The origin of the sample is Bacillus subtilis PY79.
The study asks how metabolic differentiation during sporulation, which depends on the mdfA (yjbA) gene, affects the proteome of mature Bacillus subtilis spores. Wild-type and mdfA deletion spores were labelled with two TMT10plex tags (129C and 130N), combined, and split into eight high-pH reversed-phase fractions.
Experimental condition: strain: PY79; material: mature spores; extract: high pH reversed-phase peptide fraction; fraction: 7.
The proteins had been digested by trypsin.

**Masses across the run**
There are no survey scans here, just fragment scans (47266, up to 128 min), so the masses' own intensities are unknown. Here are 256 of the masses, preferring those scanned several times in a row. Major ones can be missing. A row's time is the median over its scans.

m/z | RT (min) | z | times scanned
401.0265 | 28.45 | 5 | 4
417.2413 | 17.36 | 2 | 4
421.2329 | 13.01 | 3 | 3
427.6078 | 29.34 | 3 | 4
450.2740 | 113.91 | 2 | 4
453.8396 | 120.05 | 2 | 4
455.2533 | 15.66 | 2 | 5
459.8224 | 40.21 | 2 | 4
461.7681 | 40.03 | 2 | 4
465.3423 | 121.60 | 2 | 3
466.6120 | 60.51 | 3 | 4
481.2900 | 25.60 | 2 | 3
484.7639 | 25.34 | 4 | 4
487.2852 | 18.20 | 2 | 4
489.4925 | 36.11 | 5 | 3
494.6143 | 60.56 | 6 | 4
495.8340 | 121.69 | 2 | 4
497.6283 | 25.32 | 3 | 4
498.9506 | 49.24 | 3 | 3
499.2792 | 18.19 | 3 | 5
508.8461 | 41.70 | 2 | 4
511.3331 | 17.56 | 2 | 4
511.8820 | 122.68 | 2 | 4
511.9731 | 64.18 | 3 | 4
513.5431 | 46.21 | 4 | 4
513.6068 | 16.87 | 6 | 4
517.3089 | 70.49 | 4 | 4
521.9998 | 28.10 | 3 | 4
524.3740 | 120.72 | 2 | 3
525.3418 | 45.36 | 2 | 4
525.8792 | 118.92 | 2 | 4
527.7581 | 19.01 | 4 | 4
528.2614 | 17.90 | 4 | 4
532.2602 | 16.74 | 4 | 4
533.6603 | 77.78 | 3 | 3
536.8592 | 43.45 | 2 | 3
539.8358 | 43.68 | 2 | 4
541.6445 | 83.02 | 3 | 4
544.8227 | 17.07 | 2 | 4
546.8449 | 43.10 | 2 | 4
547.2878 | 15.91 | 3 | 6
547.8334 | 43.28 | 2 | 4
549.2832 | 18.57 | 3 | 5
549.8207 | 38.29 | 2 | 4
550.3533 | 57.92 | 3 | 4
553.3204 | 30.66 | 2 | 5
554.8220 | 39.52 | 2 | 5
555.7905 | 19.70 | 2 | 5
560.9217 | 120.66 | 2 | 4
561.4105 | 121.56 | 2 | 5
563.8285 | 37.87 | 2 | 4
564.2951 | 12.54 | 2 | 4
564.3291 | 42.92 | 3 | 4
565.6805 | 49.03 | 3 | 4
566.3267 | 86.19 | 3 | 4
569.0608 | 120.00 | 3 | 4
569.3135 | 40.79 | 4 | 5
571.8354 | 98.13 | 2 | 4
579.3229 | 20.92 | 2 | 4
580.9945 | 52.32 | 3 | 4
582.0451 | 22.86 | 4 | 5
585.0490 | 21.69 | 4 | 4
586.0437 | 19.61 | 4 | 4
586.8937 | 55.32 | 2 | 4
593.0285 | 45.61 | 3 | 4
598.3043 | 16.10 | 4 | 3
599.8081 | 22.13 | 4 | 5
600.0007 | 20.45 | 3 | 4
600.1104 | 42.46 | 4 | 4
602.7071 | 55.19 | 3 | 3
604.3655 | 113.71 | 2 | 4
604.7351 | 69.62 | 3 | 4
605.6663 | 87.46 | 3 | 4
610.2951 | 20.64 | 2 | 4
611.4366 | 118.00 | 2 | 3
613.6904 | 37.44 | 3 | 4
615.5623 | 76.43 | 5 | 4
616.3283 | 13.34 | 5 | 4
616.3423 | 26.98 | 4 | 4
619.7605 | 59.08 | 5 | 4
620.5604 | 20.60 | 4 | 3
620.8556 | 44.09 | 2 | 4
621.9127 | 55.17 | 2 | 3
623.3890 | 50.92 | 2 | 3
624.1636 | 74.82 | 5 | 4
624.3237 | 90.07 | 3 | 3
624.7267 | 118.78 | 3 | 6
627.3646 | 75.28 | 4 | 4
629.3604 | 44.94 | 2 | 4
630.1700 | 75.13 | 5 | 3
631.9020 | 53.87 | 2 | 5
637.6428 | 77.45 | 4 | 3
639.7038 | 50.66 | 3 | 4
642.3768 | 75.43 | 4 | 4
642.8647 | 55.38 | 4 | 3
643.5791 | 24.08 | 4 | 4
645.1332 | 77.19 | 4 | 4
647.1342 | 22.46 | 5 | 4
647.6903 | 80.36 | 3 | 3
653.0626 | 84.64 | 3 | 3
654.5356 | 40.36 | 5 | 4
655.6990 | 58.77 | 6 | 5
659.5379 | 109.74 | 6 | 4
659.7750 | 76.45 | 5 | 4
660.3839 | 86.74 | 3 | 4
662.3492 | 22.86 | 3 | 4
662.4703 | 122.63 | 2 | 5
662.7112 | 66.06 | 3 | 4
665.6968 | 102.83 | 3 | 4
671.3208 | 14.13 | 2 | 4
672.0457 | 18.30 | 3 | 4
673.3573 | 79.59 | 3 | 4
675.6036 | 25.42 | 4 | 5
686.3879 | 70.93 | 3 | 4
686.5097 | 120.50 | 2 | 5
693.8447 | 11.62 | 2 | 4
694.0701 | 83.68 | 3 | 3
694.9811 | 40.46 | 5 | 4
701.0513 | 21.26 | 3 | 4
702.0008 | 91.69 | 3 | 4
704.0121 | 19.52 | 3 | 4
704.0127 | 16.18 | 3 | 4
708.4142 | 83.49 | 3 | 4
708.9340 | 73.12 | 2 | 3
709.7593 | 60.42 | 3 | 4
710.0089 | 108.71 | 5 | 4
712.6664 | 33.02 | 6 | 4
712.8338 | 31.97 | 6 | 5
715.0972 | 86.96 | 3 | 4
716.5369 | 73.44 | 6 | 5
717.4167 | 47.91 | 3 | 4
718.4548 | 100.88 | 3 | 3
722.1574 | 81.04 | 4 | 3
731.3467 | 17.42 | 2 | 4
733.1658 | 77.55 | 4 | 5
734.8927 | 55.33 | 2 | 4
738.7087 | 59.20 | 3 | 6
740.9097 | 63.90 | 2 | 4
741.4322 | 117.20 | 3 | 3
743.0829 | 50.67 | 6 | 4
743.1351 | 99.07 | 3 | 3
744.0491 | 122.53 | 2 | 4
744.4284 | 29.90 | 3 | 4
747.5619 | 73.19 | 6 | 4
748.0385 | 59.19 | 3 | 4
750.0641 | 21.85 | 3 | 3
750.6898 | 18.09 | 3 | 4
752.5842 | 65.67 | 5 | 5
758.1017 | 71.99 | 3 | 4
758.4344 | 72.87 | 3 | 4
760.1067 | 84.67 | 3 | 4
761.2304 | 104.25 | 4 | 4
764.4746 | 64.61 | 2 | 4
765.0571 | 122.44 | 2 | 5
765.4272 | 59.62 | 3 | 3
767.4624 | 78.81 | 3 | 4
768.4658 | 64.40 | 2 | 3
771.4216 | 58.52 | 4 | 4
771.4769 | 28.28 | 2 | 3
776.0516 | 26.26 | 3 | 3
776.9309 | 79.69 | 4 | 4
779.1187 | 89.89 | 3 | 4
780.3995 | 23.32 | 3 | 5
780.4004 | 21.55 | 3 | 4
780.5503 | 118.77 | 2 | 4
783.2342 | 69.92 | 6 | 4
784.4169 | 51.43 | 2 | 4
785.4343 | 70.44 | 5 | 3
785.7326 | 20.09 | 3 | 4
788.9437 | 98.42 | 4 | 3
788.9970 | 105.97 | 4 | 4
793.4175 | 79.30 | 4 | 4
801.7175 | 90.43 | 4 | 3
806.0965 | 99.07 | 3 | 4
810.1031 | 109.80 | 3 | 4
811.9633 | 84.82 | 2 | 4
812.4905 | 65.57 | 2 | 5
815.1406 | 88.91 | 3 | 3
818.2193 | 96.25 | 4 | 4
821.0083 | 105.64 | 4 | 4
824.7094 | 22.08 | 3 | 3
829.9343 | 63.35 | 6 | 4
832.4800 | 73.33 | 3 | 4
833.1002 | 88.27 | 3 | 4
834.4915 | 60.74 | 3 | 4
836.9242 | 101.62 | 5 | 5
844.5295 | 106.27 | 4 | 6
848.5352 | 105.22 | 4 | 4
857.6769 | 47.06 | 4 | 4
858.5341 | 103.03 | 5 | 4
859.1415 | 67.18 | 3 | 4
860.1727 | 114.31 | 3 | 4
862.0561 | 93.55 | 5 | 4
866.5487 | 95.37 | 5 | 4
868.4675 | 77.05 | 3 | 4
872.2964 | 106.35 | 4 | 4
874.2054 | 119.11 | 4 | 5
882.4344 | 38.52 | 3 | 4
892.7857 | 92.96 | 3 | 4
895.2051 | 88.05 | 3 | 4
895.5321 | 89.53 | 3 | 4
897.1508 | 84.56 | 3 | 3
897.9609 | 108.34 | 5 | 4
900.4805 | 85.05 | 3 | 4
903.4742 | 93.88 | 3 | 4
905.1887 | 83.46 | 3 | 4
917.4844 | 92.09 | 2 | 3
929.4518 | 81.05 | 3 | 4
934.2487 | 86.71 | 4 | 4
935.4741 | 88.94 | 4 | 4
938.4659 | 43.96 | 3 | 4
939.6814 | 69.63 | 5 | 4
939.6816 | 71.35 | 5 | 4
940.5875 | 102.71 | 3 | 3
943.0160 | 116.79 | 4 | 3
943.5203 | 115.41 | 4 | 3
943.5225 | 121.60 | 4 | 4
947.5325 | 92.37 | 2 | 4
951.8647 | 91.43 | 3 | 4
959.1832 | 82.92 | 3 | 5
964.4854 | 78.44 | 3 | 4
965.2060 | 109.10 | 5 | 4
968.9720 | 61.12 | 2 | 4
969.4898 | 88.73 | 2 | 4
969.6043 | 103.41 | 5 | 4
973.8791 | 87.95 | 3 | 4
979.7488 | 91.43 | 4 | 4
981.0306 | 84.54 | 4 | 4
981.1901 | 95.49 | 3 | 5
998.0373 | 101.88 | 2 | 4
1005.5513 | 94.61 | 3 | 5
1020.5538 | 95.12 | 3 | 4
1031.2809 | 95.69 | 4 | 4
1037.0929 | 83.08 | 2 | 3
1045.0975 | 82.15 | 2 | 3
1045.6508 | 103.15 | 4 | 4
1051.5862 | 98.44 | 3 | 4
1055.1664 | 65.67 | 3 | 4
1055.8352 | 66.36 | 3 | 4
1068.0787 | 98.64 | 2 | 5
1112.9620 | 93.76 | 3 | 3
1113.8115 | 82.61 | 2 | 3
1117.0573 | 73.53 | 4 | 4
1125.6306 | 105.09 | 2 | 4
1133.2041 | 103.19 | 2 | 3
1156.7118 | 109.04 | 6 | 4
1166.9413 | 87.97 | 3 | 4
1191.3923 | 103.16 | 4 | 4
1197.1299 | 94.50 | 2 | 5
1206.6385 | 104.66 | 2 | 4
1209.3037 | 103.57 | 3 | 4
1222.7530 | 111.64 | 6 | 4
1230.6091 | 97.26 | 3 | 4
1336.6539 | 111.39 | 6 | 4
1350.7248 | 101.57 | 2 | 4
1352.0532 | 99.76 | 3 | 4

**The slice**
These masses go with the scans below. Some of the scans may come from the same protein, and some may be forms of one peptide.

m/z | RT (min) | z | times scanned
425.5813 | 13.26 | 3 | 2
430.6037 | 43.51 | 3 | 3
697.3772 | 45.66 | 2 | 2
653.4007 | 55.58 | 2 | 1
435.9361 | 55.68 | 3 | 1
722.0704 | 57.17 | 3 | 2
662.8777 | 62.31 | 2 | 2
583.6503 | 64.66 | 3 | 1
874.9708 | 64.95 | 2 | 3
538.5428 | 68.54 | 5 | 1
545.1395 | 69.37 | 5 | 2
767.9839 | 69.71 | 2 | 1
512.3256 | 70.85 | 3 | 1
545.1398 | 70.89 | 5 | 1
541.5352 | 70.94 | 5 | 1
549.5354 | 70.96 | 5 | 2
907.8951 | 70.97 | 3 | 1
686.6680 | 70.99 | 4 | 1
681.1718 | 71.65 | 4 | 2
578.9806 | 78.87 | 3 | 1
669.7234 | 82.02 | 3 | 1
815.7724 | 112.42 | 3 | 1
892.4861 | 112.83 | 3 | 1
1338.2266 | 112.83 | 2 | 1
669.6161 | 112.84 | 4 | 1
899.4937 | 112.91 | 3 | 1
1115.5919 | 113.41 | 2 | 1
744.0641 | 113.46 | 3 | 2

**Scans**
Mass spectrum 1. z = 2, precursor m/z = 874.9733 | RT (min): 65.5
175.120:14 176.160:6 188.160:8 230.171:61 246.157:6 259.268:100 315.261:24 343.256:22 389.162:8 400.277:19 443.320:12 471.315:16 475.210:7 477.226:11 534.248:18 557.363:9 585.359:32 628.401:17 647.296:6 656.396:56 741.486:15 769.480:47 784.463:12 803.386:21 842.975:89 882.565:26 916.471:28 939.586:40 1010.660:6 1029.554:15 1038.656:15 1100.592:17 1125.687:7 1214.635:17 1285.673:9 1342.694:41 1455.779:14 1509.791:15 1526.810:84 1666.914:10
Interpretation: [TMT6plex]-LGANAILGVSM[Oxidation]AC[Carbamidomethyl]AR
Match confidence: 99%
Next best: -
Interpreted peaks: y1 = 175.120 | cleaved tag = 230.171 | y2 = 246.157 | a1 = 315.261 | b1 = 343.256 | y3-NH3 = 389.162 | b2 = 400.277 | a3 = 443.320 | b3 = 471.315 | y4 = 477.226 | a4 = 557.363 | b4 = 585.359 | a5 = 628.401 | y6-CH4SO = 647.296 | b5 = 656.396 | a6 = 741.486 | b6 = 769.480 | y8-CH4SO = 803.386 | p-CH4SO 2+ = 842.975 | b7 = 882.565 | y9-CH4SO = 916.471 | b8 = 939.586 | a9 = 1010.660 | y10-CH4SO = 1029.554 | b9 = 1038.656 | y11-CH4SO = 1100.592 | b10 = 1125.687 | y12-CH4SO = 1214.635 | y13-CH4SO = 1285.673 | y14-CH4SO = 1342.694

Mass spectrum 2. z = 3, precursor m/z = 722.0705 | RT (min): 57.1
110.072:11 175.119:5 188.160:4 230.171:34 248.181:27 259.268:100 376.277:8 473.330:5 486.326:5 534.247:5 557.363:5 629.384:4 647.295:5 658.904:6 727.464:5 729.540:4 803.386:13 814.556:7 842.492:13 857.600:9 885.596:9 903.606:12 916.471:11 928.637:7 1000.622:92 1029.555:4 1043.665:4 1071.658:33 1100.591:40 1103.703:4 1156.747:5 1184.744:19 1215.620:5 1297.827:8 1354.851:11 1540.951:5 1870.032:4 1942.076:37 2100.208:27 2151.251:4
Compared with scan 1, the neutral mass is about 415.26 Da heavier. The peaks in common include that scan's y1. Moved by the same mass: scan 1's b4 to 1000.622 (b6 here), b5 to 1071.658 (b7 here), b6 to 1184.744 (b8 here), b7 to 1297.827 (b9 here), b8 to 1354.851 (b10 here).
Interpretation: [TMT6plex]-GK[TMT6plex]LGAN[Deamidated]AILGVSM[Oxidation]AC[Carbamidomethyl]AR
Match confidence: 99%
Next best: -
Interpreted peaks: y1 = 175.119 | cleaved tag = 230.171 | y6-CH4SO = 647.295 | b11 2+ = 727.464 | a3 = 729.540 | y8-CH4SO = 803.386 | b4 = 814.556 | a5 = 857.600 | b5 = 885.596 | y9-CH4SO = 916.471 | b6 = 1000.622 | y10-CH4SO = 1029.555 | a7 = 1043.665 | b7 = 1071.658 | y11-CH4SO = 1100.591 | a8 = 1156.747 | b8 = 1184.744 | y12-CH4SO = 1215.620 | b9 = 1297.827 | b10 = 1354.851 | b12 = 1540.951

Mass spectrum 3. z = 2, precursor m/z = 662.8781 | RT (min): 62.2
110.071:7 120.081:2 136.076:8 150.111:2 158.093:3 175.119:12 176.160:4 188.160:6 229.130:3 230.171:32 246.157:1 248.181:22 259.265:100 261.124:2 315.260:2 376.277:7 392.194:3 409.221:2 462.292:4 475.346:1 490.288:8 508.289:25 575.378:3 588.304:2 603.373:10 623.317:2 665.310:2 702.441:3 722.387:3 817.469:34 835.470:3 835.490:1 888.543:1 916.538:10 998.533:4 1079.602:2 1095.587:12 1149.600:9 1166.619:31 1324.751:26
Interpretation: [TMT6plex]-PYIVDVYAR
Match confidence: 99%
Next best: -
Interpreted peaks: Y immonium = 136.076 | y1-NH3 = 158.093 | y1 = 175.119 | y2-NH3 = 229.130 | cleaved tag = 230.171 | y2 = 246.157 | y3-NH3 = 392.194 | y3 = 409.221 | a2 = 462.292 | b2 = 490.288 | y4 = 508.289 | a3 = 575.378 | b3 = 603.373 | y5 = 623.317 | b4 = 702.441 | y6 = 722.387 | b5 = 817.469 | y7 = 835.470 | a6 = 888.543 | b6 = 916.538 | y8 = 998.533 | b7 = 1079.602 | p = 1324.751

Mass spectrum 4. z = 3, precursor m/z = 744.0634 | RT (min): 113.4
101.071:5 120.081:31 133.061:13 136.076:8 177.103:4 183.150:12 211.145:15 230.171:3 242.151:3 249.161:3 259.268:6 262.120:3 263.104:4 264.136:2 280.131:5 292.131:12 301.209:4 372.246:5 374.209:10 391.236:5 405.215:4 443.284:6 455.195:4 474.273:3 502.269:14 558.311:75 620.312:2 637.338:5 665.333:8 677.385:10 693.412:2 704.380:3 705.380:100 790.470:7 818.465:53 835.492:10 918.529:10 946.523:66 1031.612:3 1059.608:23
Interpretation: [TMT6plex]-AAADFLQIPLYQYLGGFN
Match confidence: 99%
Next best: -
Interpreted peaks: Q immonium = 101.071 | F immonium = 120.081 | y1 = 133.061 | Y immonium = 136.076 | internal-IP-CO = 183.150 | internal-IP = 211.145 | cleaved tag = 230.171 | internal-LQ = 242.151 | y2-H2O = 262.120 | y2-NH3 = 263.104 | internal-YQ-CO = 264.136 | y2 = 280.131 | internal-YQ = 292.131 | b1 = 301.209 | b2 = 372.246 | internal-PLY = 374.209 | internal-LYQ = 405.215 | b3 = 443.284 | internal-YQY = 455.195 | internal-PLYQ = 502.269 | b4 = 558.311 | internal-PLYQY = 665.333 | a5 = 677.385 | b5 = 705.380 | a6 = 790.470 | b6 = 818.465 | a7 = 918.529 | b7 = 946.523 | a8 = 1031.612 | b8 = 1059.608

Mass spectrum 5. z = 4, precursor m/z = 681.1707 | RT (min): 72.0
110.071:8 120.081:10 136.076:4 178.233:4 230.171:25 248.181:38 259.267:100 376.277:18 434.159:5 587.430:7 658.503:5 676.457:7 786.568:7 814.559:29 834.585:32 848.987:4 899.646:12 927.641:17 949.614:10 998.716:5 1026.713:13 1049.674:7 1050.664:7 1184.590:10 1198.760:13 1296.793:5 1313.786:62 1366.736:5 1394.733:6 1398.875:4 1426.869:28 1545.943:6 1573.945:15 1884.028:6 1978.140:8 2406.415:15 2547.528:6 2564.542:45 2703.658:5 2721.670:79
Interpretation: [TMT6plex]-K[TMT6plex]VQLVGDDLFVTNTK[TMT6plex]K[TMT6plex]
Match confidence: 99%
Next best: -
Interpreted peaks: F immonium = 120.081 | cleaved tag = 230.171 | y1 = 376.277 | b1 = 587.430 | a2 = 658.503 | a3 = 786.568 | b3 = 814.559 | y3 = 834.585 | a4 = 899.646 | b4 = 927.641 | a5 = 998.716 | b5 = 1026.713 | y5 = 1049.674 | b7 = 1198.760 | b8 = 1313.786 | a9 = 1398.875 | b9 = 1426.869 | a10 = 1545.943 | b10 = 1573.945 | p = 2721.670

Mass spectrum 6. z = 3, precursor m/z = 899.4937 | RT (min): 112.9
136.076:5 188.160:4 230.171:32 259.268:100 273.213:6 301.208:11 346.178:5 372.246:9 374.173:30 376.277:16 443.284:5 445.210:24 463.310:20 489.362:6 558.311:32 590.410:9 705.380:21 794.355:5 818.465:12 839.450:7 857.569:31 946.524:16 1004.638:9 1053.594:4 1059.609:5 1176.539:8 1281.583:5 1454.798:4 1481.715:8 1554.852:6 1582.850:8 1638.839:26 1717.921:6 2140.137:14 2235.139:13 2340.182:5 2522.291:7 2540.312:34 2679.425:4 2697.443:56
Interpretation: unidentified

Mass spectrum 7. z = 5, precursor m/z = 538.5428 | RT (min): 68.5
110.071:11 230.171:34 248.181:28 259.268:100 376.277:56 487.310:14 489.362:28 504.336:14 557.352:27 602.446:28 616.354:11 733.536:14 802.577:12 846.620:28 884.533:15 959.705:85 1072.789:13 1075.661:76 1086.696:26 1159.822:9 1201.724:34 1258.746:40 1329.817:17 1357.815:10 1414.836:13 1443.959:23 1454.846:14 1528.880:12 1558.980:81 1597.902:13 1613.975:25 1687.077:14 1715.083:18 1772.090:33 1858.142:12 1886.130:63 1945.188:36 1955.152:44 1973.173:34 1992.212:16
Interpretation: [TMT6plex]-K[TMT6plex]LSEGIK[TMT6plex]NGVGN[Deamidated]SILIK[TMT6plex] picked at isotope +1
Match confidence: 65%
Next best: [TMT6plex]-K[TMT6plex]LSEGIK[TMT6plex]N[Deamidated]GVGNSILIK[TMT6plex] picked at isotope +1 (15%); something else (20%)
Interpreted peaks under the best match: cleaved tag = 230.171 | y1 = 376.277 | b5 2+ = 487.310 | y2 = 489.362 | y3 = 602.446 | b6 = 1086.696 | b7 = 1443.959 | y12 = 1715.083 | a12 = 1858.142 | b12 = 1886.130 | b13-H2O = 1955.152 | b13 = 1973.173

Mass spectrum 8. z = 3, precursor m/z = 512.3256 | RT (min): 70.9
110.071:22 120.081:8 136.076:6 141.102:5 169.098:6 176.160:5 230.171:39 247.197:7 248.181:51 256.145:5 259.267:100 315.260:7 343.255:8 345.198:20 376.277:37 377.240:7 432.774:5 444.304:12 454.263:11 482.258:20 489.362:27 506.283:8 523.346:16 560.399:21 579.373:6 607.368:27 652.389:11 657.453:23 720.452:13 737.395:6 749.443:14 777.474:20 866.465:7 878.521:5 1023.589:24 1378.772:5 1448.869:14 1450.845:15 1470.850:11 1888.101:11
Interpretation: [TMT6plex]-ITYLGTPAIK[TMT6plex]
Match confidence: 99%
Next best: -
Interpreted peaks: Y immonium = 136.076 | cleaved tag = 230.171 | a1 = 315.260 | b1 = 343.255 | y1 = 376.277 | b2 = 444.304 | y2 = 489.362 | y3 = 560.399 | a3 = 579.373 | b3 = 607.368 | y4 = 657.453 | b4 = 720.452 | b5 = 777.474 | b6 = 878.521

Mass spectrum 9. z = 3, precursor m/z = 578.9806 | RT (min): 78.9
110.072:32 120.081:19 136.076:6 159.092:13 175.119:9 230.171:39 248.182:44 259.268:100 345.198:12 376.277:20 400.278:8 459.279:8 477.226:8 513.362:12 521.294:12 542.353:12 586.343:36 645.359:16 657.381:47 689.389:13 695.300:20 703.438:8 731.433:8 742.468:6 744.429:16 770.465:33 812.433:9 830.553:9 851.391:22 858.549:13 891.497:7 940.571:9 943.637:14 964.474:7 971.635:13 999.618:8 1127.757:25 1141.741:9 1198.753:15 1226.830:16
Interpretation: [TMT6plex]-LGAN[Deamidated]AILGVSMAC[Carbamidomethyl]AR picked at isotope +1
Match confidence: 70%
Next best: something else (30%)
Interpreted peaks: y1 = 175.119 | cleaved tag = 230.171 | b2 = 400.278 | y4 = 477.226 | b4 = 586.343 | b5 = 657.381 | y6 = 695.300 | a6 = 742.468 | b6 = 770.465 | y8 = 851.391 | b8 = 940.571 | y9 = 964.474

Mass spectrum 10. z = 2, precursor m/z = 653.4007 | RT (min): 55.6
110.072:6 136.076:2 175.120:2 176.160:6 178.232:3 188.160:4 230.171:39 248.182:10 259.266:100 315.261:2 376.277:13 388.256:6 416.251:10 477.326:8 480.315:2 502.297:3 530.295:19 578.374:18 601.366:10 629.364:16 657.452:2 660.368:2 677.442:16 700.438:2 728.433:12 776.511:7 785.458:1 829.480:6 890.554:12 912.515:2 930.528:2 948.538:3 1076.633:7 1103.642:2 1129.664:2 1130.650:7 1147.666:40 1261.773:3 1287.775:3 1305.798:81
Interpretation: [TMT6plex]-WNVVTTK[TMT6plex]
Match confidence: 99%
Next best: -
Interpreted peaks: cleaved tag = 230.171 | y1 = 376.277 | a1 = 388.256 | b1 = 416.251 | y2 = 477.326 | a2 = 502.297 | b2 = 530.295 | y3 = 578.374 | a3 = 601.366 | b3 = 629.364 | y4 = 677.442 | a4 = 700.438 | b4 = 728.433 | y5 = 776.511 | b5 = 829.480 | y6 = 890.554 | b6-H2O = 912.515 | b6 = 930.528 | p = 1305.798

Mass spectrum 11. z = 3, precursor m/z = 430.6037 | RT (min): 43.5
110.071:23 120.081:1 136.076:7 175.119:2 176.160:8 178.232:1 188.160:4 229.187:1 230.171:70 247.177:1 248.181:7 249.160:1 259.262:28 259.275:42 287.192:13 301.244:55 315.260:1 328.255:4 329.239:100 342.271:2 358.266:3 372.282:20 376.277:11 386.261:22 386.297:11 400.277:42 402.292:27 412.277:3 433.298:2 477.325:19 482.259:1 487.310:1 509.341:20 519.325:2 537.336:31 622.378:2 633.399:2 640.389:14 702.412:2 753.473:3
Interpretation: [TMT6plex]-GIHLYTK[TMT6plex]
Match confidence: 99%
Next best: -
Interpreted peaks: H immonium = 110.071 | Y immonium = 136.076 | cleaved tag = 230.171 | b1 = 287.192 | y1-H2O = 358.266 | a2 = 372.282 | y1 = 376.277 | b2 = 400.277 | y2 = 477.325 | a3 = 509.341 | b3-H2O = 519.325 | b3 = 537.336 | y3-H2O = 622.378 | y3 = 640.389 | y4 = 753.473

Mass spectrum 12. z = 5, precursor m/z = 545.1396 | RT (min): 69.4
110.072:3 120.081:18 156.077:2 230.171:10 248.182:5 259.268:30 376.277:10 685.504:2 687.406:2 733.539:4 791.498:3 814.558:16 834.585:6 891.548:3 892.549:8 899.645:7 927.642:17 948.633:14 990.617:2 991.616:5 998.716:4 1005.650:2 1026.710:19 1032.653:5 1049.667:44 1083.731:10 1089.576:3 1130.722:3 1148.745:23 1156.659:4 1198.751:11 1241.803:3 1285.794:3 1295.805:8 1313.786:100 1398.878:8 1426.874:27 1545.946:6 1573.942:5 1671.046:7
The same neutral mass as scan 5, in a different charge state, but 3 min earlier. The peaks in common include scan 5's b5, b7, b8, b9, b10, y1, y3 and y5.
Interpretation: [TMT6plex]-K[TMT6plex]VQLVGDDLFVTNTK[TMT6plex]K[TMT6plex]
Match confidence: 99%
Next best: -
Interpreted peaks: F immonium = 120.081 | cleaved tag = 230.171 | y1 = 376.277 | y2 = 733.539 | b3 = 814.558 | y3 = 834.585 | a4 = 899.645 | b4 = 927.642 | y4 = 948.633 | a5 = 998.716 | b5 = 1026.710 | y5-NH3 = 1032.653 | y5 = 1049.667 | b6 = 1083.731 | y6 = 1148.745 | b7 = 1198.751 | a8 = 1285.794 | y7 = 1295.805 | b8 = 1313.786 | a9 = 1398.878 | b9 = 1426.874 | a10 = 1545.946 | b10 = 1573.942

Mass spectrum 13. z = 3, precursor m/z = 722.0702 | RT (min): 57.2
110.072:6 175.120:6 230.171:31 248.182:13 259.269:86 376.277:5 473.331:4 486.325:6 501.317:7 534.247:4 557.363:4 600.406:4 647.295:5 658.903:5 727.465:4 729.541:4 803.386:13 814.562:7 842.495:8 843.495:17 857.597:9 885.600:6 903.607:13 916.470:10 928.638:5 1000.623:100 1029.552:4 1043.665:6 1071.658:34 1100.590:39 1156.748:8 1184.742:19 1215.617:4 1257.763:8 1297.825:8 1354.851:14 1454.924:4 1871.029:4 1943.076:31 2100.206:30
Same precursor as scan 2 and at about the same time. Shared peaks include that scan's b5, b6, b7, b8, b9, b10, b11 2+ and y1.
Interpretation: [TMT6plex]-GK[TMT6plex]LGAN[Deamidated]AILGVSM[Oxidation]AC[Carbamidomethyl]AR
Match confidence: 99%
Next best: -
Interpreted peaks: y1 = 175.120 | cleaved tag = 230.171 | y6-CH4SO = 647.295 | b11 2+ = 727.465 | a3 = 729.541 | y8-CH4SO = 803.386 | b4 = 814.562 | a5 = 857.597 | b5 = 885.600 | y9-CH4SO = 916.470 | b6 = 1000.623 | y10-CH4SO = 1029.552 | a7 = 1043.665 | b7 = 1071.658 | y11-CH4SO = 1100.590 | a8 = 1156.748 | b8 = 1184.742 | y12-CH4SO = 1215.617 | b9 = 1297.825 | b10 = 1354.851

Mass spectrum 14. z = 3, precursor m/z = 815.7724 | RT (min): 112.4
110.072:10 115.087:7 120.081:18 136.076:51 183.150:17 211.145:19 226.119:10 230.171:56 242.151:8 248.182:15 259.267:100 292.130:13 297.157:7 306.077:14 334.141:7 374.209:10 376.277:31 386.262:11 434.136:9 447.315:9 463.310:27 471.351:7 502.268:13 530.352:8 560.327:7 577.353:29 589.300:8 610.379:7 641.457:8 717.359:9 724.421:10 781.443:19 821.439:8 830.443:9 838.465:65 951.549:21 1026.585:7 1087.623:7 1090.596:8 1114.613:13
Interpretation: AAADFLQIPLYQYLGGFNSK[TMT6plex]
Match confidence: 99%
Next best: -
Interpreted peaks: a2 = 115.087 | F immonium = 120.081 | Y immonium = 136.076 | internal-IP-CO = 183.150 | internal-IP = 211.145 | cleaved tag = 230.171 | internal-LQ = 242.151 | internal-YQ = 292.130 | internal-ADF = 334.141 | internal-PLY = 374.209 | y1 = 376.277 | y2 = 463.310 | internal-PLYQ = 502.268 | y3-NH3 = 560.327 | y3 = 577.353 | b6 = 589.300 | b7 = 717.359 | y4 = 724.421 | y5 = 781.443 | y6-NH3 = 821.439 | b8 = 830.443 | y6 = 838.465 | y7 = 951.549 | y8 = 1114.613

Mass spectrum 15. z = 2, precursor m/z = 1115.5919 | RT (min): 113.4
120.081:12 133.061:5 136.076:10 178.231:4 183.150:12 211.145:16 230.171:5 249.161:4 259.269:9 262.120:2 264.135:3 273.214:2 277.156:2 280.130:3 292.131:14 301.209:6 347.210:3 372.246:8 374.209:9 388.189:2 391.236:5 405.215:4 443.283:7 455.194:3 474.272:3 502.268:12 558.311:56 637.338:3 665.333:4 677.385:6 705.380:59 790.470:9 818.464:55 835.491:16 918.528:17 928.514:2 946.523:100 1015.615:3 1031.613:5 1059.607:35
The same neutral mass as scan 4, at another charge and at about the same time. Shared peaks include scan 4's b3, b4, b5, b6, b7, b8, y1 and y2.
Interpretation: [TMT6plex]-AAADFLQIPLYQYLGGFN
Match confidence: 99%
Next best: -
Interpreted peaks: F immonium = 120.081 | y1 = 133.061 | Y immonium = 136.076 | internal-IP-CO = 183.150 | internal-IP = 211.145 | cleaved tag = 230.171 | internal-LY-CO = 249.161 | y2-H2O = 262.120 | internal-YQ-CO = 264.135 | a1 = 273.214 | internal-LY = 277.156 | y2 = 280.130 | internal-YQ = 292.131 | b1 = 301.209 | b2 = 372.246 | internal-PLY = 374.209 | internal-LYQ = 405.215 | b3 = 443.283 | internal-YQY = 455.194 | internal-PLYQ = 502.268 | b4 = 558.311 | internal-PLYQY = 665.333 | a5 = 677.385 | b5 = 705.380 | a6 = 790.470 | b6 = 818.464 | a7 = 918.528 | b7-H2O = 928.514 | b7 = 946.523 | a8 = 1031.613 | b8 = 1059.607

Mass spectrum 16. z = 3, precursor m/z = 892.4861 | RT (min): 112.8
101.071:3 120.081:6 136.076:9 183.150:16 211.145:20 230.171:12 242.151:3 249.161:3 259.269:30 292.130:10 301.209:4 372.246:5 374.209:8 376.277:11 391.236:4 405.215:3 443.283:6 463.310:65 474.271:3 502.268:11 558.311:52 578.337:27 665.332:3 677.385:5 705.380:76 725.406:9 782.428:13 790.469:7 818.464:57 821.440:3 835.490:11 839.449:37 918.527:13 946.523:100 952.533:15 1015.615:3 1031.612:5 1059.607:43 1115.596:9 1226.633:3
Compared with scan 15, this peptide measures about 445.27 Da heavier. The peaks in common include scan 15's b1, b2, b3, b4, b5, b6, b7 and b8. Moved by the same mass: that scan's y1 to 578.337 (y3 here), y2 to 725.406 (y4 here).
Interpretation: [TMT6plex]-AAADFLQIPLYQYLGGFN[Deamidated]SK[TMT6plex]
Match confidence: 99%
Next best: -
Interpreted peaks: Q immonium = 101.071 | F immonium = 120.081 | Y immonium = 136.076 | internal-IP-CO = 183.150 | internal-IP = 211.145 | cleaved tag = 230.171 | internal-LQ = 242.151 | internal-YQ = 292.130 | b1 = 301.209 | b2 = 372.246 | internal-PLY = 374.209 | y1 = 376.277 | internal-LYQ = 405.215 | b3 = 443.283 | y2 = 463.310 | internal-PLYQ = 502.268 | b4 = 558.311 | y3 = 578.337 | internal-PLYQY = 665.332 | a5 = 677.385 | b5 = 705.380 | y4 = 725.406 | y5 = 782.428 | a6 = 790.469 | b6 = 818.464 | y6-H2O = 821.440 | y6 = 839.449 | a7 = 918.527 | b7 = 946.523 | y7 = 952.533 | a8 = 1031.612 | b8 = 1059.607 | y8 = 1115.596 | y9-NH3 = 1226.633

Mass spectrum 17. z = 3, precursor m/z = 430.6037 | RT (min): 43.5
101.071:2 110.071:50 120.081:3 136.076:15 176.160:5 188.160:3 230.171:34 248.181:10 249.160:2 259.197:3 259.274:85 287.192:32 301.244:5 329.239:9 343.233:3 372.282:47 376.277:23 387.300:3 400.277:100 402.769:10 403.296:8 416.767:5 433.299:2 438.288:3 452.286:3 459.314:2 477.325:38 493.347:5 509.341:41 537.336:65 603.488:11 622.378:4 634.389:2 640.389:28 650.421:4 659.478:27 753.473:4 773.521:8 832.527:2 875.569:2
Same precursor as scan 11 and at about the same time. The peaks in common include that scan's b1, b2, b3, y1, y2, y3 and y4.
Interpretation: [TMT6plex]-GIHLYTK[TMT6plex]
Match confidence: 99%
Next best: -
Interpreted peaks: H immonium = 110.071 | Y immonium = 136.076 | cleaved tag = 230.171 | a1 = 259.197 | b1 = 287.192 | a2 = 372.282 | y1 = 376.277 | b2 = 400.277 | y2-H2O = 459.314 | y2 = 477.325 | a3 = 509.341 | b3 = 537.336 | y3-H2O = 622.378 | y3 = 640.389 | b4 = 650.421 | y4 = 753.473

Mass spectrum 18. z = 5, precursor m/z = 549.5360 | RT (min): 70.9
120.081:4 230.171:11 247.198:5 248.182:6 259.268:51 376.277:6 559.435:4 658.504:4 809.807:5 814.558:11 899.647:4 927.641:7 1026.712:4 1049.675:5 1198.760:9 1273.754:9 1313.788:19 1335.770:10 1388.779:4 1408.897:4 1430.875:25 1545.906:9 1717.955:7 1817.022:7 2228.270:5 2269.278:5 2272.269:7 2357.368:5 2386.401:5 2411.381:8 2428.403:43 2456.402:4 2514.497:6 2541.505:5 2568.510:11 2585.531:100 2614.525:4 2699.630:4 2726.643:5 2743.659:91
Interpretation: [TMT6plex]-K[TMT6plex]VQLVGDDLFVTNTK[TMT6plex]K[TMT6plex] with a sodium ion in place of a proton (+21.982 Da) (unlocalised)
Match confidence: 40%
Next best: something else (60%)
Interpreted peaks: F immonium = 120.081 | cleaved tag = 230.171 | y1 = 376.277 | a1 = 559.435 | a2 = 658.504 | b3 = 814.558 | a4 = 899.647 | b4 = 927.641 | b5 = 1026.712 | y5 = 1049.675 | b7 = 1198.760 | b8 = 1335.770 | y8 = 1408.897 | y9 = 1545.906 | y11 = 1717.955 | y12 = 1817.022 | p = 2743.659

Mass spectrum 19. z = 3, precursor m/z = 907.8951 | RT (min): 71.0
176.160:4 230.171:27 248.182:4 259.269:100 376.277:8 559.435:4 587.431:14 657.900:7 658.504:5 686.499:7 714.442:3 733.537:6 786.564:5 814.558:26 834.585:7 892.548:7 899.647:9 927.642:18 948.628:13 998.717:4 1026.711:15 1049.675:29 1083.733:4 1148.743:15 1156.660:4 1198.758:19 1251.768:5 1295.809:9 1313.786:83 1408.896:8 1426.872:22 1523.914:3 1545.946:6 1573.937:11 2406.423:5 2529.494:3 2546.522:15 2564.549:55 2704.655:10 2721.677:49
Same neutral mass as scan 12, in a different charge state, but 2 min later. The peaks in common include scan 12's b10, y1, y2, y3, y4, y5, y6 and y7.
Interpretation: [TMT6plex]-K[TMT6plex]VQLVGDDLFVTNTK[TMT6plex]K[TMT6plex]
Match confidence: 99%
Next best: -
Interpreted peaks: cleaved tag = 230.171 | y1 = 376.277 | a1 = 559.435 | b1 = 587.431 | a2 = 658.504 | b2 = 686.499 | y2 = 733.537 | a3 = 786.564 | b3 = 814.558 | y3 = 834.585 | a4 = 899.647 | b4 = 927.642 | y4 = 948.628 | a5 = 998.717 | b5 = 1026.711 | y5 = 1049.675 | b6 = 1083.733 | y6 = 1148.743 | b7 = 1198.758 | y7 = 1295.809 | b8 = 1313.786 | y8 = 1408.896 | b9 = 1426.872 | y9 = 1523.914 | a10 = 1545.946 | b10 = 1573.937 | p = 2721.677

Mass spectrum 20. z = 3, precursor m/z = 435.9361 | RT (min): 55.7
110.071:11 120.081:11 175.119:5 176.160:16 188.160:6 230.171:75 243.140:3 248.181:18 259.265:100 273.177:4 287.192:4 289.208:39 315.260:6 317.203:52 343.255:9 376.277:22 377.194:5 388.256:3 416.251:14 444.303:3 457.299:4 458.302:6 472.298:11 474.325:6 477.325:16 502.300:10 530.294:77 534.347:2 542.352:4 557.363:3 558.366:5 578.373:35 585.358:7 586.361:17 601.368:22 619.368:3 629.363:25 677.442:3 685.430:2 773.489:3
Same neutral mass as scan 10, at another charge and at about the same time. Shared peaks include that scan's b1, b2, b3, y1, y2, y3 and y4.
Interpretation: [TMT6plex]-WNVVTTK[TMT6plex]
Match confidence: 99%
Next best: -
Interpreted peaks: cleaved tag = 230.171 | y1 = 376.277 | a1 = 388.256 | b1 = 416.251 | y2 = 477.325 | a2 = 502.300 | b2 = 530.294 | y3 = 578.373 | a3 = 601.368 | b3 = 629.363 | y4 = 677.442

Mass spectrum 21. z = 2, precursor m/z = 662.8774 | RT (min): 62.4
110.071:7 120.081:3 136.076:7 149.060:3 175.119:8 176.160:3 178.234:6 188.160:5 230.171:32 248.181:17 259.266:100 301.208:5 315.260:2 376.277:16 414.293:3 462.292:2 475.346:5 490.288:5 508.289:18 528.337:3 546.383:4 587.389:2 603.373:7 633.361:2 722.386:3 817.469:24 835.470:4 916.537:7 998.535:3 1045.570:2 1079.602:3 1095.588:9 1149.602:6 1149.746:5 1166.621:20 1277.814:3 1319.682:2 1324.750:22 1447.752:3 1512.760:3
Same precursor as scan 3 and at about the same time. Shared peaks include scan 3's b5, b6, b7, y1, y4, y6, y7 and y8.
Interpretation: [TMT6plex]-PYIVDVYAR
Match confidence: 99%
Next best: -
Interpreted peaks: Y immonium = 136.076 | y1 = 175.119 | cleaved tag = 230.171 | a2 = 462.292 | b2 = 490.288 | y4 = 508.289 | b3 = 603.373 | y6 = 722.386 | b5 = 817.469 | y7 = 835.470 | b6 = 916.537 | y8 = 998.535 | b7 = 1079.602 | p = 1324.750

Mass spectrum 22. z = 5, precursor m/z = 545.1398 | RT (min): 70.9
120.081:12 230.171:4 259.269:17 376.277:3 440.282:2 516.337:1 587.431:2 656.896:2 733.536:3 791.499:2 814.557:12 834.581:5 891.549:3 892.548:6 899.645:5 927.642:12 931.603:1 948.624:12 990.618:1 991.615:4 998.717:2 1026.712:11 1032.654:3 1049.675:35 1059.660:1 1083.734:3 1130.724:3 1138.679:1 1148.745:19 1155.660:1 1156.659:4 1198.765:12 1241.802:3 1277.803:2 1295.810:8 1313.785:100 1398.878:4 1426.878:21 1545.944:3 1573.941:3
Same neutral mass as scan 19, in a different charge state and at about the same time. The peaks in common include scan 19's b10, y1, y2, y3, y4, y5, y6 and y7.
Interpretation: [TMT6plex]-K[TMT6plex]VQLVGDDLFVTNTK[TMT6plex]K[TMT6plex]
Match confidence: 99%
Next best: -
Interpreted peaks: F immonium = 120.081 | cleaved tag = 230.171 | y1 = 376.277 | y5-H2O 2+ = 516.337 | b1 = 587.431 | y2 = 733.536 | b3 = 814.557 | y3 = 834.581 | a4 = 899.645 | b4 = 927.642 | y4-NH3 = 931.603 | y4 = 948.624 | a5 = 998.717 | b5 = 1026.712 | y5-NH3 = 1032.654 | y5 = 1049.675 | b6 = 1083.734 | y6-H2O = 1130.724 | y6 = 1148.745 | b7 = 1198.765 | y7-H2O = 1277.803 | y7 = 1295.810 | b8 = 1313.785 | a9 = 1398.878 | b9 = 1426.878 | a10 = 1545.944 | b10 = 1573.941

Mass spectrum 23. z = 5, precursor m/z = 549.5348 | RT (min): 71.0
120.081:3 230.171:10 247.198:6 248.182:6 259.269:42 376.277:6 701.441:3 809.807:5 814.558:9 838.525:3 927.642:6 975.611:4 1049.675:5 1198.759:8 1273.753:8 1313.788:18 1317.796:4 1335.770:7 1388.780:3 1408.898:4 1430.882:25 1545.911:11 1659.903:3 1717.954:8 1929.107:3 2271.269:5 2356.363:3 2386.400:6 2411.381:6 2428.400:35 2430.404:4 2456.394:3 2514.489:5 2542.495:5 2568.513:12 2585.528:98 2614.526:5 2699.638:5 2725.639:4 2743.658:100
Interpretation: [TMT6plex]-K[TMT6plex]VQLVGDDLFVTNTK[TMT6plex]K[TMT6plex] + a sodium ion in place of a proton (+21.982 Da) (site open)
Match confidence: 40%
Next best: something else (60%)
Interpreted peaks: F immonium = 120.081 | cleaved tag = 230.171 | y1 = 376.277 | b3 = 814.558 | b4 = 927.642 | y5 = 1049.675 | b7 = 1198.759 | b8 = 1335.770 | y8 = 1408.898 | y9 = 1545.911 | y11 = 1717.954 | p = 2743.658

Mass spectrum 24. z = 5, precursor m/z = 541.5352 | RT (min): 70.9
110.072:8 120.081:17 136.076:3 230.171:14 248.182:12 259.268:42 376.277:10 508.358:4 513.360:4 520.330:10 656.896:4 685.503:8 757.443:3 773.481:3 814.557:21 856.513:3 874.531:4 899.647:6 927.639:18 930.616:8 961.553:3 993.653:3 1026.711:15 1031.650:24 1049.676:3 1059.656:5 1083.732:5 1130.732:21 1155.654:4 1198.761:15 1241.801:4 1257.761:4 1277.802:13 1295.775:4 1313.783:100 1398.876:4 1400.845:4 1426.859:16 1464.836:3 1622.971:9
Relative to scan 5, this peptide measures about 18.01 Da lighter. The peaks in common include scan 5's b3, b4, b5, b7, b8, b9 and y1.
Interpretation: [TMT6plex]-K[TMT6plex]VQLVGDDLFVTNT[Dehydrated]K[TMT6plex]K[TMT6plex]
Match confidence: 80%
Next best: [TMT6plex]-K[TMT6plex]VQLVGDDLFVT[Dehydrated]NTK[TMT6plex]K[TMT6plex] (10%); something else (10%)
Interpreted peaks under the best match: F immonium = 120.081 | cleaved tag = 230.171 | y1 = 376.277 | b3 = 814.557 | a4 = 899.647 | b4 = 927.639 | y4 = 930.616 | b5 = 1026.711 | b6 = 1083.732 | y6 = 1130.732 | b7 = 1198.761 | y7 = 1277.802 | b8-H2O = 1295.775 | b8 = 1313.783 | a9 = 1398.876 | b9 = 1426.859

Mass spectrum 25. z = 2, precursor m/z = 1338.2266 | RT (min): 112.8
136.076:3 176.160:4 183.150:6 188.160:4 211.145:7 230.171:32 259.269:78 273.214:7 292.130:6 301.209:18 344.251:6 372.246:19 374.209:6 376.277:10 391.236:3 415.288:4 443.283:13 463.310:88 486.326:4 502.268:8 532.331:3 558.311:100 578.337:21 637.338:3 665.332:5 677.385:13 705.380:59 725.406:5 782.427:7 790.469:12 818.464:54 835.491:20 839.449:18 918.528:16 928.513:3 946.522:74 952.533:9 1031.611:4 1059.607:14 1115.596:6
The same neutral mass as scan 16, at another charge and at about the same time. The peaks in common include scan 16's y1, y2, y3, y4, y5, y6, y7 and y8.
Interpretation: [TMT6plex]-AAADFLQIPLYQYLGGFN[Deamidated]SK[TMT6plex]
Match confidence: 99%
Next best: -
Interpreted peaks: Y immonium = 136.076 | internal-IP-CO = 183.150 | internal-IP = 211.145 | cleaved tag = 230.171 | a1 = 273.214 | internal-YQ = 292.130 | b1 = 301.209 | a2 = 344.251 | b2 = 372.246 | internal-PLY = 374.209 | y1 = 376.277 | a3 = 415.288 | b3 = 443.283 | y2 = 463.310 | internal-PLYQ = 502.268 | b4 = 558.311 | y3 = 578.337 | internal-PLYQY = 665.332 | a5 = 677.385 | b5 = 705.380 | y4 = 725.406 | y5 = 782.427 | a6 = 790.469 | b6 = 818.464 | y6 = 839.449 | a7 = 918.528 | b7-H2O = 928.513 | b7 = 946.522 | y7 = 952.533 | a8 = 1031.611 | b8 = 1059.607 | y8 = 1115.596

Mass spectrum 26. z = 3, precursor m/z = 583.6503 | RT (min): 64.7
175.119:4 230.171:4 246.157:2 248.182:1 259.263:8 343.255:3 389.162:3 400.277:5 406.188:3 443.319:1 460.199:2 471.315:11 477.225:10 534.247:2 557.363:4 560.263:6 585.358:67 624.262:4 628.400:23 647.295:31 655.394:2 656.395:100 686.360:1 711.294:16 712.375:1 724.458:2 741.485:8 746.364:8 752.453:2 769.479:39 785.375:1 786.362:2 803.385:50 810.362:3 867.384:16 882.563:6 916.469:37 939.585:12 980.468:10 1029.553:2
The same neutral mass as scan 1, at another charge. The peaks in common include that scan's b4, b5, b6, b7, b8, y1, y2 and y4.
Interpretation: [TMT6plex]-LGANAILGVSM[Oxidation]AC[Carbamidomethyl]AR
Match confidence: 99%
Next best: -
Interpreted peaks: y1 = 175.119 | cleaved tag = 230.171 | y2 = 246.157 | b1 = 343.255 | y3-NH3 = 389.162 | b2 = 400.277 | y3 = 406.188 | a3 = 443.319 | y4-NH3 = 460.199 | b3 = 471.315 | y4 = 477.225 | a4 = 557.363 | y5-CH4SO = 560.263 | b4 = 585.358 | y5 = 624.262 | a5 = 628.400 | y6-CH4SO = 647.295 | b5 = 656.395 | y6 = 711.294 | a6 = 741.485 | y7-CH4SO = 746.364 | b6-NH3 = 752.453 | b6 = 769.479 | y8-CH4SO = 803.385 | y7 = 810.362 | y8 = 867.384 | b7 = 882.563 | y9-CH4SO = 916.469 | b8 = 939.585 | y9 = 980.468 | y10-CH4SO = 1029.553

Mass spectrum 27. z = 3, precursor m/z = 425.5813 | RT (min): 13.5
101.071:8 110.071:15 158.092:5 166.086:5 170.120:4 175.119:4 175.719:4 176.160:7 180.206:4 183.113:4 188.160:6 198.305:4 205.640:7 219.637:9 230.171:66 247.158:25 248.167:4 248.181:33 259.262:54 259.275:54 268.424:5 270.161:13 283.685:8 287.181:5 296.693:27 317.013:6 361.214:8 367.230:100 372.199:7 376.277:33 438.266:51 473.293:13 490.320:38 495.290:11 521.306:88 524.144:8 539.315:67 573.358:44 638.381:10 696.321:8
Interpretation: [TMT6plex]-HATVM[Oxidation]NK[TMT6plex]
Match confidence: 99%
Next best: -
Interpreted peaks: H immonium = 110.071 | b2 2+ = 219.637 | cleaved tag = 230.171 | b3 2+ = 270.161 | b1 = 367.230 | y1 = 376.277 | b2 = 438.266 | y2-NH3 = 473.293 | y2 = 490.320 | b3-H2O = 521.306 | b3 = 539.315 | y3-CH4SO = 573.358 | b4 = 638.381

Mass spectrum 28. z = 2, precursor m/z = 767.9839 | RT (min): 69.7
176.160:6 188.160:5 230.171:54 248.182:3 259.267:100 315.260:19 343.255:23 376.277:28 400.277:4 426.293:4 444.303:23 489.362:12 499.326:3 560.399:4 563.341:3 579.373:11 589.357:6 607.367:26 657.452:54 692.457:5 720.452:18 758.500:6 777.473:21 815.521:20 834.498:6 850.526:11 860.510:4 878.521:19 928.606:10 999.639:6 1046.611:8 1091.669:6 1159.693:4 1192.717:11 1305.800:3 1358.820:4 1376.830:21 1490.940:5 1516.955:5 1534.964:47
The same neutral mass as scan 8, at another charge. Shared peaks include that scan's b3, b4, b5, b6, y1, y2, y3 and y4.
Interpretation: [TMT6plex]-ITYLGTPAIK[TMT6plex]
Match confidence: 99%
Next best: -
Interpreted peaks: cleaved tag = 230.171 | a1 = 315.260 | b1 = 343.255 | y1 = 376.277 | b2-H2O = 426.293 | b2 = 444.303 | y2 = 489.362 | y3 = 560.399 | a3 = 579.373 | b3-H2O = 589.357 | b3 = 607.367 | y4 = 657.452 | a4 = 692.457 | b4 = 720.452 | y5 = 758.500 | b5 = 777.473 | y6 = 815.521 | a6 = 850.526 | b6-H2O = 860.510 | b6 = 878.521 | y7 = 928.606 | b8 = 1046.611 | y8 = 1091.669 | b9 = 1159.693 | y9 = 1192.717 | p = 1534.964

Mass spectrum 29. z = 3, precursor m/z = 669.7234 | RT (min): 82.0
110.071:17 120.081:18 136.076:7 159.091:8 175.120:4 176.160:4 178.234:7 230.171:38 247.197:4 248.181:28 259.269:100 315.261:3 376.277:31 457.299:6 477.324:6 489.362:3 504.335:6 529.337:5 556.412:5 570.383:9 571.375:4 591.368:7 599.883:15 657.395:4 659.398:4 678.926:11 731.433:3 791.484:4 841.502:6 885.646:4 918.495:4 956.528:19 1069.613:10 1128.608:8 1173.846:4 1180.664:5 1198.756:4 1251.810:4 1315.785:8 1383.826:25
Interpretation: [TMT6plex]-VQLVGDDLFVTNTK[TMT6plex]
Match confidence: 99%
Next best: -
Interpreted peaks: F immonium = 120.081 | cleaved tag = 230.171 | y1 = 376.277 | b2 = 457.299 | y2 = 477.324 | b3 = 570.383 | y3 = 591.368 | y5 = 791.484 | b6 = 841.502 | b7 = 956.528 | b8 = 1069.613

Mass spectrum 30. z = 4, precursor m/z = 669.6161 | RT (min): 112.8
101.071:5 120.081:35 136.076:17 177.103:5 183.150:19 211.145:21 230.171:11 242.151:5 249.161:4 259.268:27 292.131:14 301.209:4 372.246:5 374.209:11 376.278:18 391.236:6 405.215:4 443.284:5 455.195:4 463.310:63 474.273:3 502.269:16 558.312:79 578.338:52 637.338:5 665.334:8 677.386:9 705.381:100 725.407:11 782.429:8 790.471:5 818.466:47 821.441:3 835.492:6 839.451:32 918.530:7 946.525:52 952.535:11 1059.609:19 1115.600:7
The same neutral mass as scan 16, at another charge and at about the same time. Shared peaks include that scan's y1, y2, y3, y4, y5, y6, y7 and y8.
Interpretation: [TMT6plex]-AAADFLQIPLYQYLGGFN[Deamidated]SK[TMT6plex]
Match confidence: 99%
Next best: -
Interpreted peaks: Q immonium = 101.071 | F immonium = 120.081 | Y immonium = 136.076 | internal-IP-CO = 183.150 | internal-IP = 211.145 | cleaved tag = 230.171 | internal-LQ = 242.151 | internal-YQ = 292.131 | b1 = 301.209 | b2 = 372.246 | internal-PLY = 374.209 | y1 = 376.278 | internal-LYQ = 405.215 | b3 = 443.284 | internal-YQY = 455.195 | y2 = 463.310 | internal-PLYQ = 502.269 | b4 = 558.312 | y3 = 578.338 | internal-PLYQY = 665.334 | a5 = 677.386 | b5 = 705.381 | y4 = 725.407 | y5 = 782.429 | a6 = 790.471 | b6 = 818.466 | y6-H2O = 821.441 | y6 = 839.451 | a7 = 918.530 | b7 = 946.525 | y7 = 952.535 | b8 = 1059.609 | y8 = 1115.600

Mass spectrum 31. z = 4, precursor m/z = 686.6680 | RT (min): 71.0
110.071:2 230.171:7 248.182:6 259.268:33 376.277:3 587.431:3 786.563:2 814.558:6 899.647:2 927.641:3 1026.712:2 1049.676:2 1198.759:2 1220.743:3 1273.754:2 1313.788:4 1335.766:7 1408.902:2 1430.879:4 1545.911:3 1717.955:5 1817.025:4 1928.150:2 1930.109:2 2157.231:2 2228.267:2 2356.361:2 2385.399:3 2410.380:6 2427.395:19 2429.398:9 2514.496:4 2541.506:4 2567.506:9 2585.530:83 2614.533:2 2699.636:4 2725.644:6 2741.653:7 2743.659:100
Interpretation: [TMT6plex]-K[TMT6plex]VQLVGDDLFVTNTK[TMT6plex]K[TMT6plex] with a sodium ion in place of a proton (+21.982 Da) (unlocalised)
Match confidence: 40%
Next best: something else (60%)
Interpreted peaks: cleaved tag = 230.171 | y1 = 376.277 | b1 = 587.431 | a3 = 786.563 | b3 = 814.558 | a4 = 899.647 | b4 = 927.641 | b5 = 1026.712 | y5 = 1049.676 | b7 = 1198.759 | b8 = 1335.766 | y8 = 1408.902 | y9 = 1545.911 | y11 = 1717.955 | y12 = 1817.025 | y13 = 1930.109 | y15 = 2157.231 | p = 2743.659

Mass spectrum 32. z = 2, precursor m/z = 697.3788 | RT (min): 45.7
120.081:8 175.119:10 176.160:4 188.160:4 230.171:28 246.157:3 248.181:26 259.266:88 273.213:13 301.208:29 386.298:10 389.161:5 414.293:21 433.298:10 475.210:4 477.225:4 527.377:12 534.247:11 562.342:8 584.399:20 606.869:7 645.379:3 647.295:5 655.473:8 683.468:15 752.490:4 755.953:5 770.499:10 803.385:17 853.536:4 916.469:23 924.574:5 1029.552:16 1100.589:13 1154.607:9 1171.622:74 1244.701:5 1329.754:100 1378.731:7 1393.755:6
Relative to scan 26, the neutral mass is about 355.19 Da lighter. The peaks in common include scan 26's y1, y2 and y4. Shifted by that mass: that scan's b5 to 301.208 (b1 here), b6 to 414.293 (b2 here), b7 to 527.377 (b3 here), b8 to 584.399 (b4 here).
Interpretation: [TMT6plex]-AILGVSM[Oxidation]AC[Carbamidomethyl]AR
Match confidence: 99%
Next best: -
Interpreted peaks: y1 = 175.119 | cleaved tag = 230.171 | y2 = 246.157 | a1 = 273.213 | b1 = 301.208 | a2 = 386.298 | y3-NH3 = 389.161 | b2 = 414.293 | y4 = 477.225 | b3 = 527.377 | b4 = 584.399 | y6-CH4SO = 647.295 | a5 = 655.473 | b5 = 683.468 | b6-H2O = 752.490 | b6 = 770.499 | y8-CH4SO = 803.385 | b7-CH4SO = 853.536 | y9-CH4SO = 916.469 | b8-CH4SO = 924.574 | y10-CH4SO = 1029.552 | p = 1393.755

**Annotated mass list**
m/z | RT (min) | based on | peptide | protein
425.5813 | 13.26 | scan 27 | [TMT6plex]-HATVM[Oxidation]NK[TMT6plex] | galM
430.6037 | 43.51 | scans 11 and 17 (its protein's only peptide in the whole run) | [TMT6plex]-GIHLYTK[TMT6plex] | csfB (rests on one peptide)
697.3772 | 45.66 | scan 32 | [TMT6plex]-AILGVSM[Oxidation]AC[Carbamidomethyl]AR | eno
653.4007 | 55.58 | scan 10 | [TMT6plex]-WNVVTTK[TMT6plex] | galM
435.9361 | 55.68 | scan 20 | [TMT6plex]-WNVVTTK[TMT6plex] | galM
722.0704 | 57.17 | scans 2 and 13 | [TMT6plex]-GK[TMT6plex]LGAN[Deamidated]AILGVSM[Oxidation]AC[Carbamidomethyl]AR | eno
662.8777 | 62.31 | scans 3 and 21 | [TMT6plex]-PYIVDVYAR | eno
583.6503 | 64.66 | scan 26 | [TMT6plex]-LGANAILGVSM[Oxidation]AC[Carbamidomethyl]AR | eno
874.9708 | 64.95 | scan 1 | [TMT6plex]-LGANAILGVSM[Oxidation]AC[Carbamidomethyl]AR | eno
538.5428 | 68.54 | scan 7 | [TMT6plex]-K[TMT6plex]LSEGIK[TMT6plex]NGVGN[Deamidated]SILIK[TMT6plex] picked at isotope +1 (uncertain) | eno, if the peptide is right
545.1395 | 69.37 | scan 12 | [TMT6plex]-K[TMT6plex]VQLVGDDLFVTNTK[TMT6plex]K[TMT6plex] | eno
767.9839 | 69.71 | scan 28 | [TMT6plex]-ITYLGTPAIK[TMT6plex] | galM
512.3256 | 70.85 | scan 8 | [TMT6plex]-ITYLGTPAIK[TMT6plex] | galM
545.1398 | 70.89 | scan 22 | [TMT6plex]-K[TMT6plex]VQLVGDDLFVTNTK[TMT6plex]K[TMT6plex] | eno
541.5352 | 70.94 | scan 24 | [TMT6plex]-K[TMT6plex]VQLVGDDLFVTNT[Dehydrated]K[TMT6plex]K[TMT6plex] (site uncertain) | eno
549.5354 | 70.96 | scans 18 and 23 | [TMT6plex]-K[TMT6plex]VQLVGDDLFVTNTK[TMT6plex]K[TMT6plex] + a sodium ion in place of a proton (+21.982 Da) (site open) (only a guess) | eno, if the peptide is right
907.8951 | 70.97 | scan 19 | [TMT6plex]-K[TMT6plex]VQLVGDDLFVTNTK[TMT6plex]K[TMT6plex] | eno
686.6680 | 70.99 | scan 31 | [TMT6plex]-K[TMT6plex]VQLVGDDLFVTNTK[TMT6plex]K[TMT6plex] with a sodium ion in place of a proton (+21.982 Da) (unlocalised) (only a guess) | eno, if the peptide is right
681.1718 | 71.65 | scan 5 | [TMT6plex]-K[TMT6plex]VQLVGDDLFVTNTK[TMT6plex]K[TMT6plex] | eno
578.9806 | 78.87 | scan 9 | [TMT6plex]-LGAN[Deamidated]AILGVSMAC[Carbamidomethyl]AR picked at isotope +1 (uncertain) | eno, if the peptide is right
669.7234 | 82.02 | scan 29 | [TMT6plex]-VQLVGDDLFVTNTK[TMT6plex] | eno
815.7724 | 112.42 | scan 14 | AAADFLQIPLYQYLGGFNSK[TMT6plex] | eno
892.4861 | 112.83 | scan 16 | [TMT6plex]-AAADFLQIPLYQYLGGFN[Deamidated]SK[TMT6plex] | eno
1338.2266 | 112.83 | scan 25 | [TMT6plex]-AAADFLQIPLYQYLGGFN[Deamidated]SK[TMT6plex] | eno
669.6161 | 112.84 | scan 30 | [TMT6plex]-AAADFLQIPLYQYLGGFN[Deamidated]SK[TMT6plex] | eno
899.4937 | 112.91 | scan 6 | unknown | -
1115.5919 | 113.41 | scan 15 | [TMT6plex]-AAADFLQIPLYQYLGGFN | eno
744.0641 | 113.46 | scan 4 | [TMT6plex]-AAADFLQIPLYQYLGGFN | eno

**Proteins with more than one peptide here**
- Scans 1, 2, 3, 4, 5, 12, 13, 14, 15, 16, 19, 21, 22, 24, 25, 26, 29, 30 and 32: 8 peptides of Enolase (eno, P37869). These scans cover residues 2-10, 104-140 and 308-323 of its 430 residues. Scans 7, 9, 18, 23 and 31 may belong here too.
- Scans 8, 10, 20, 27 and 28: 3 peptides of Aldose 1-epimerase (galM, P39840). These scans cover residues 8-17, 109-115 and 159-165 of its 325 residues.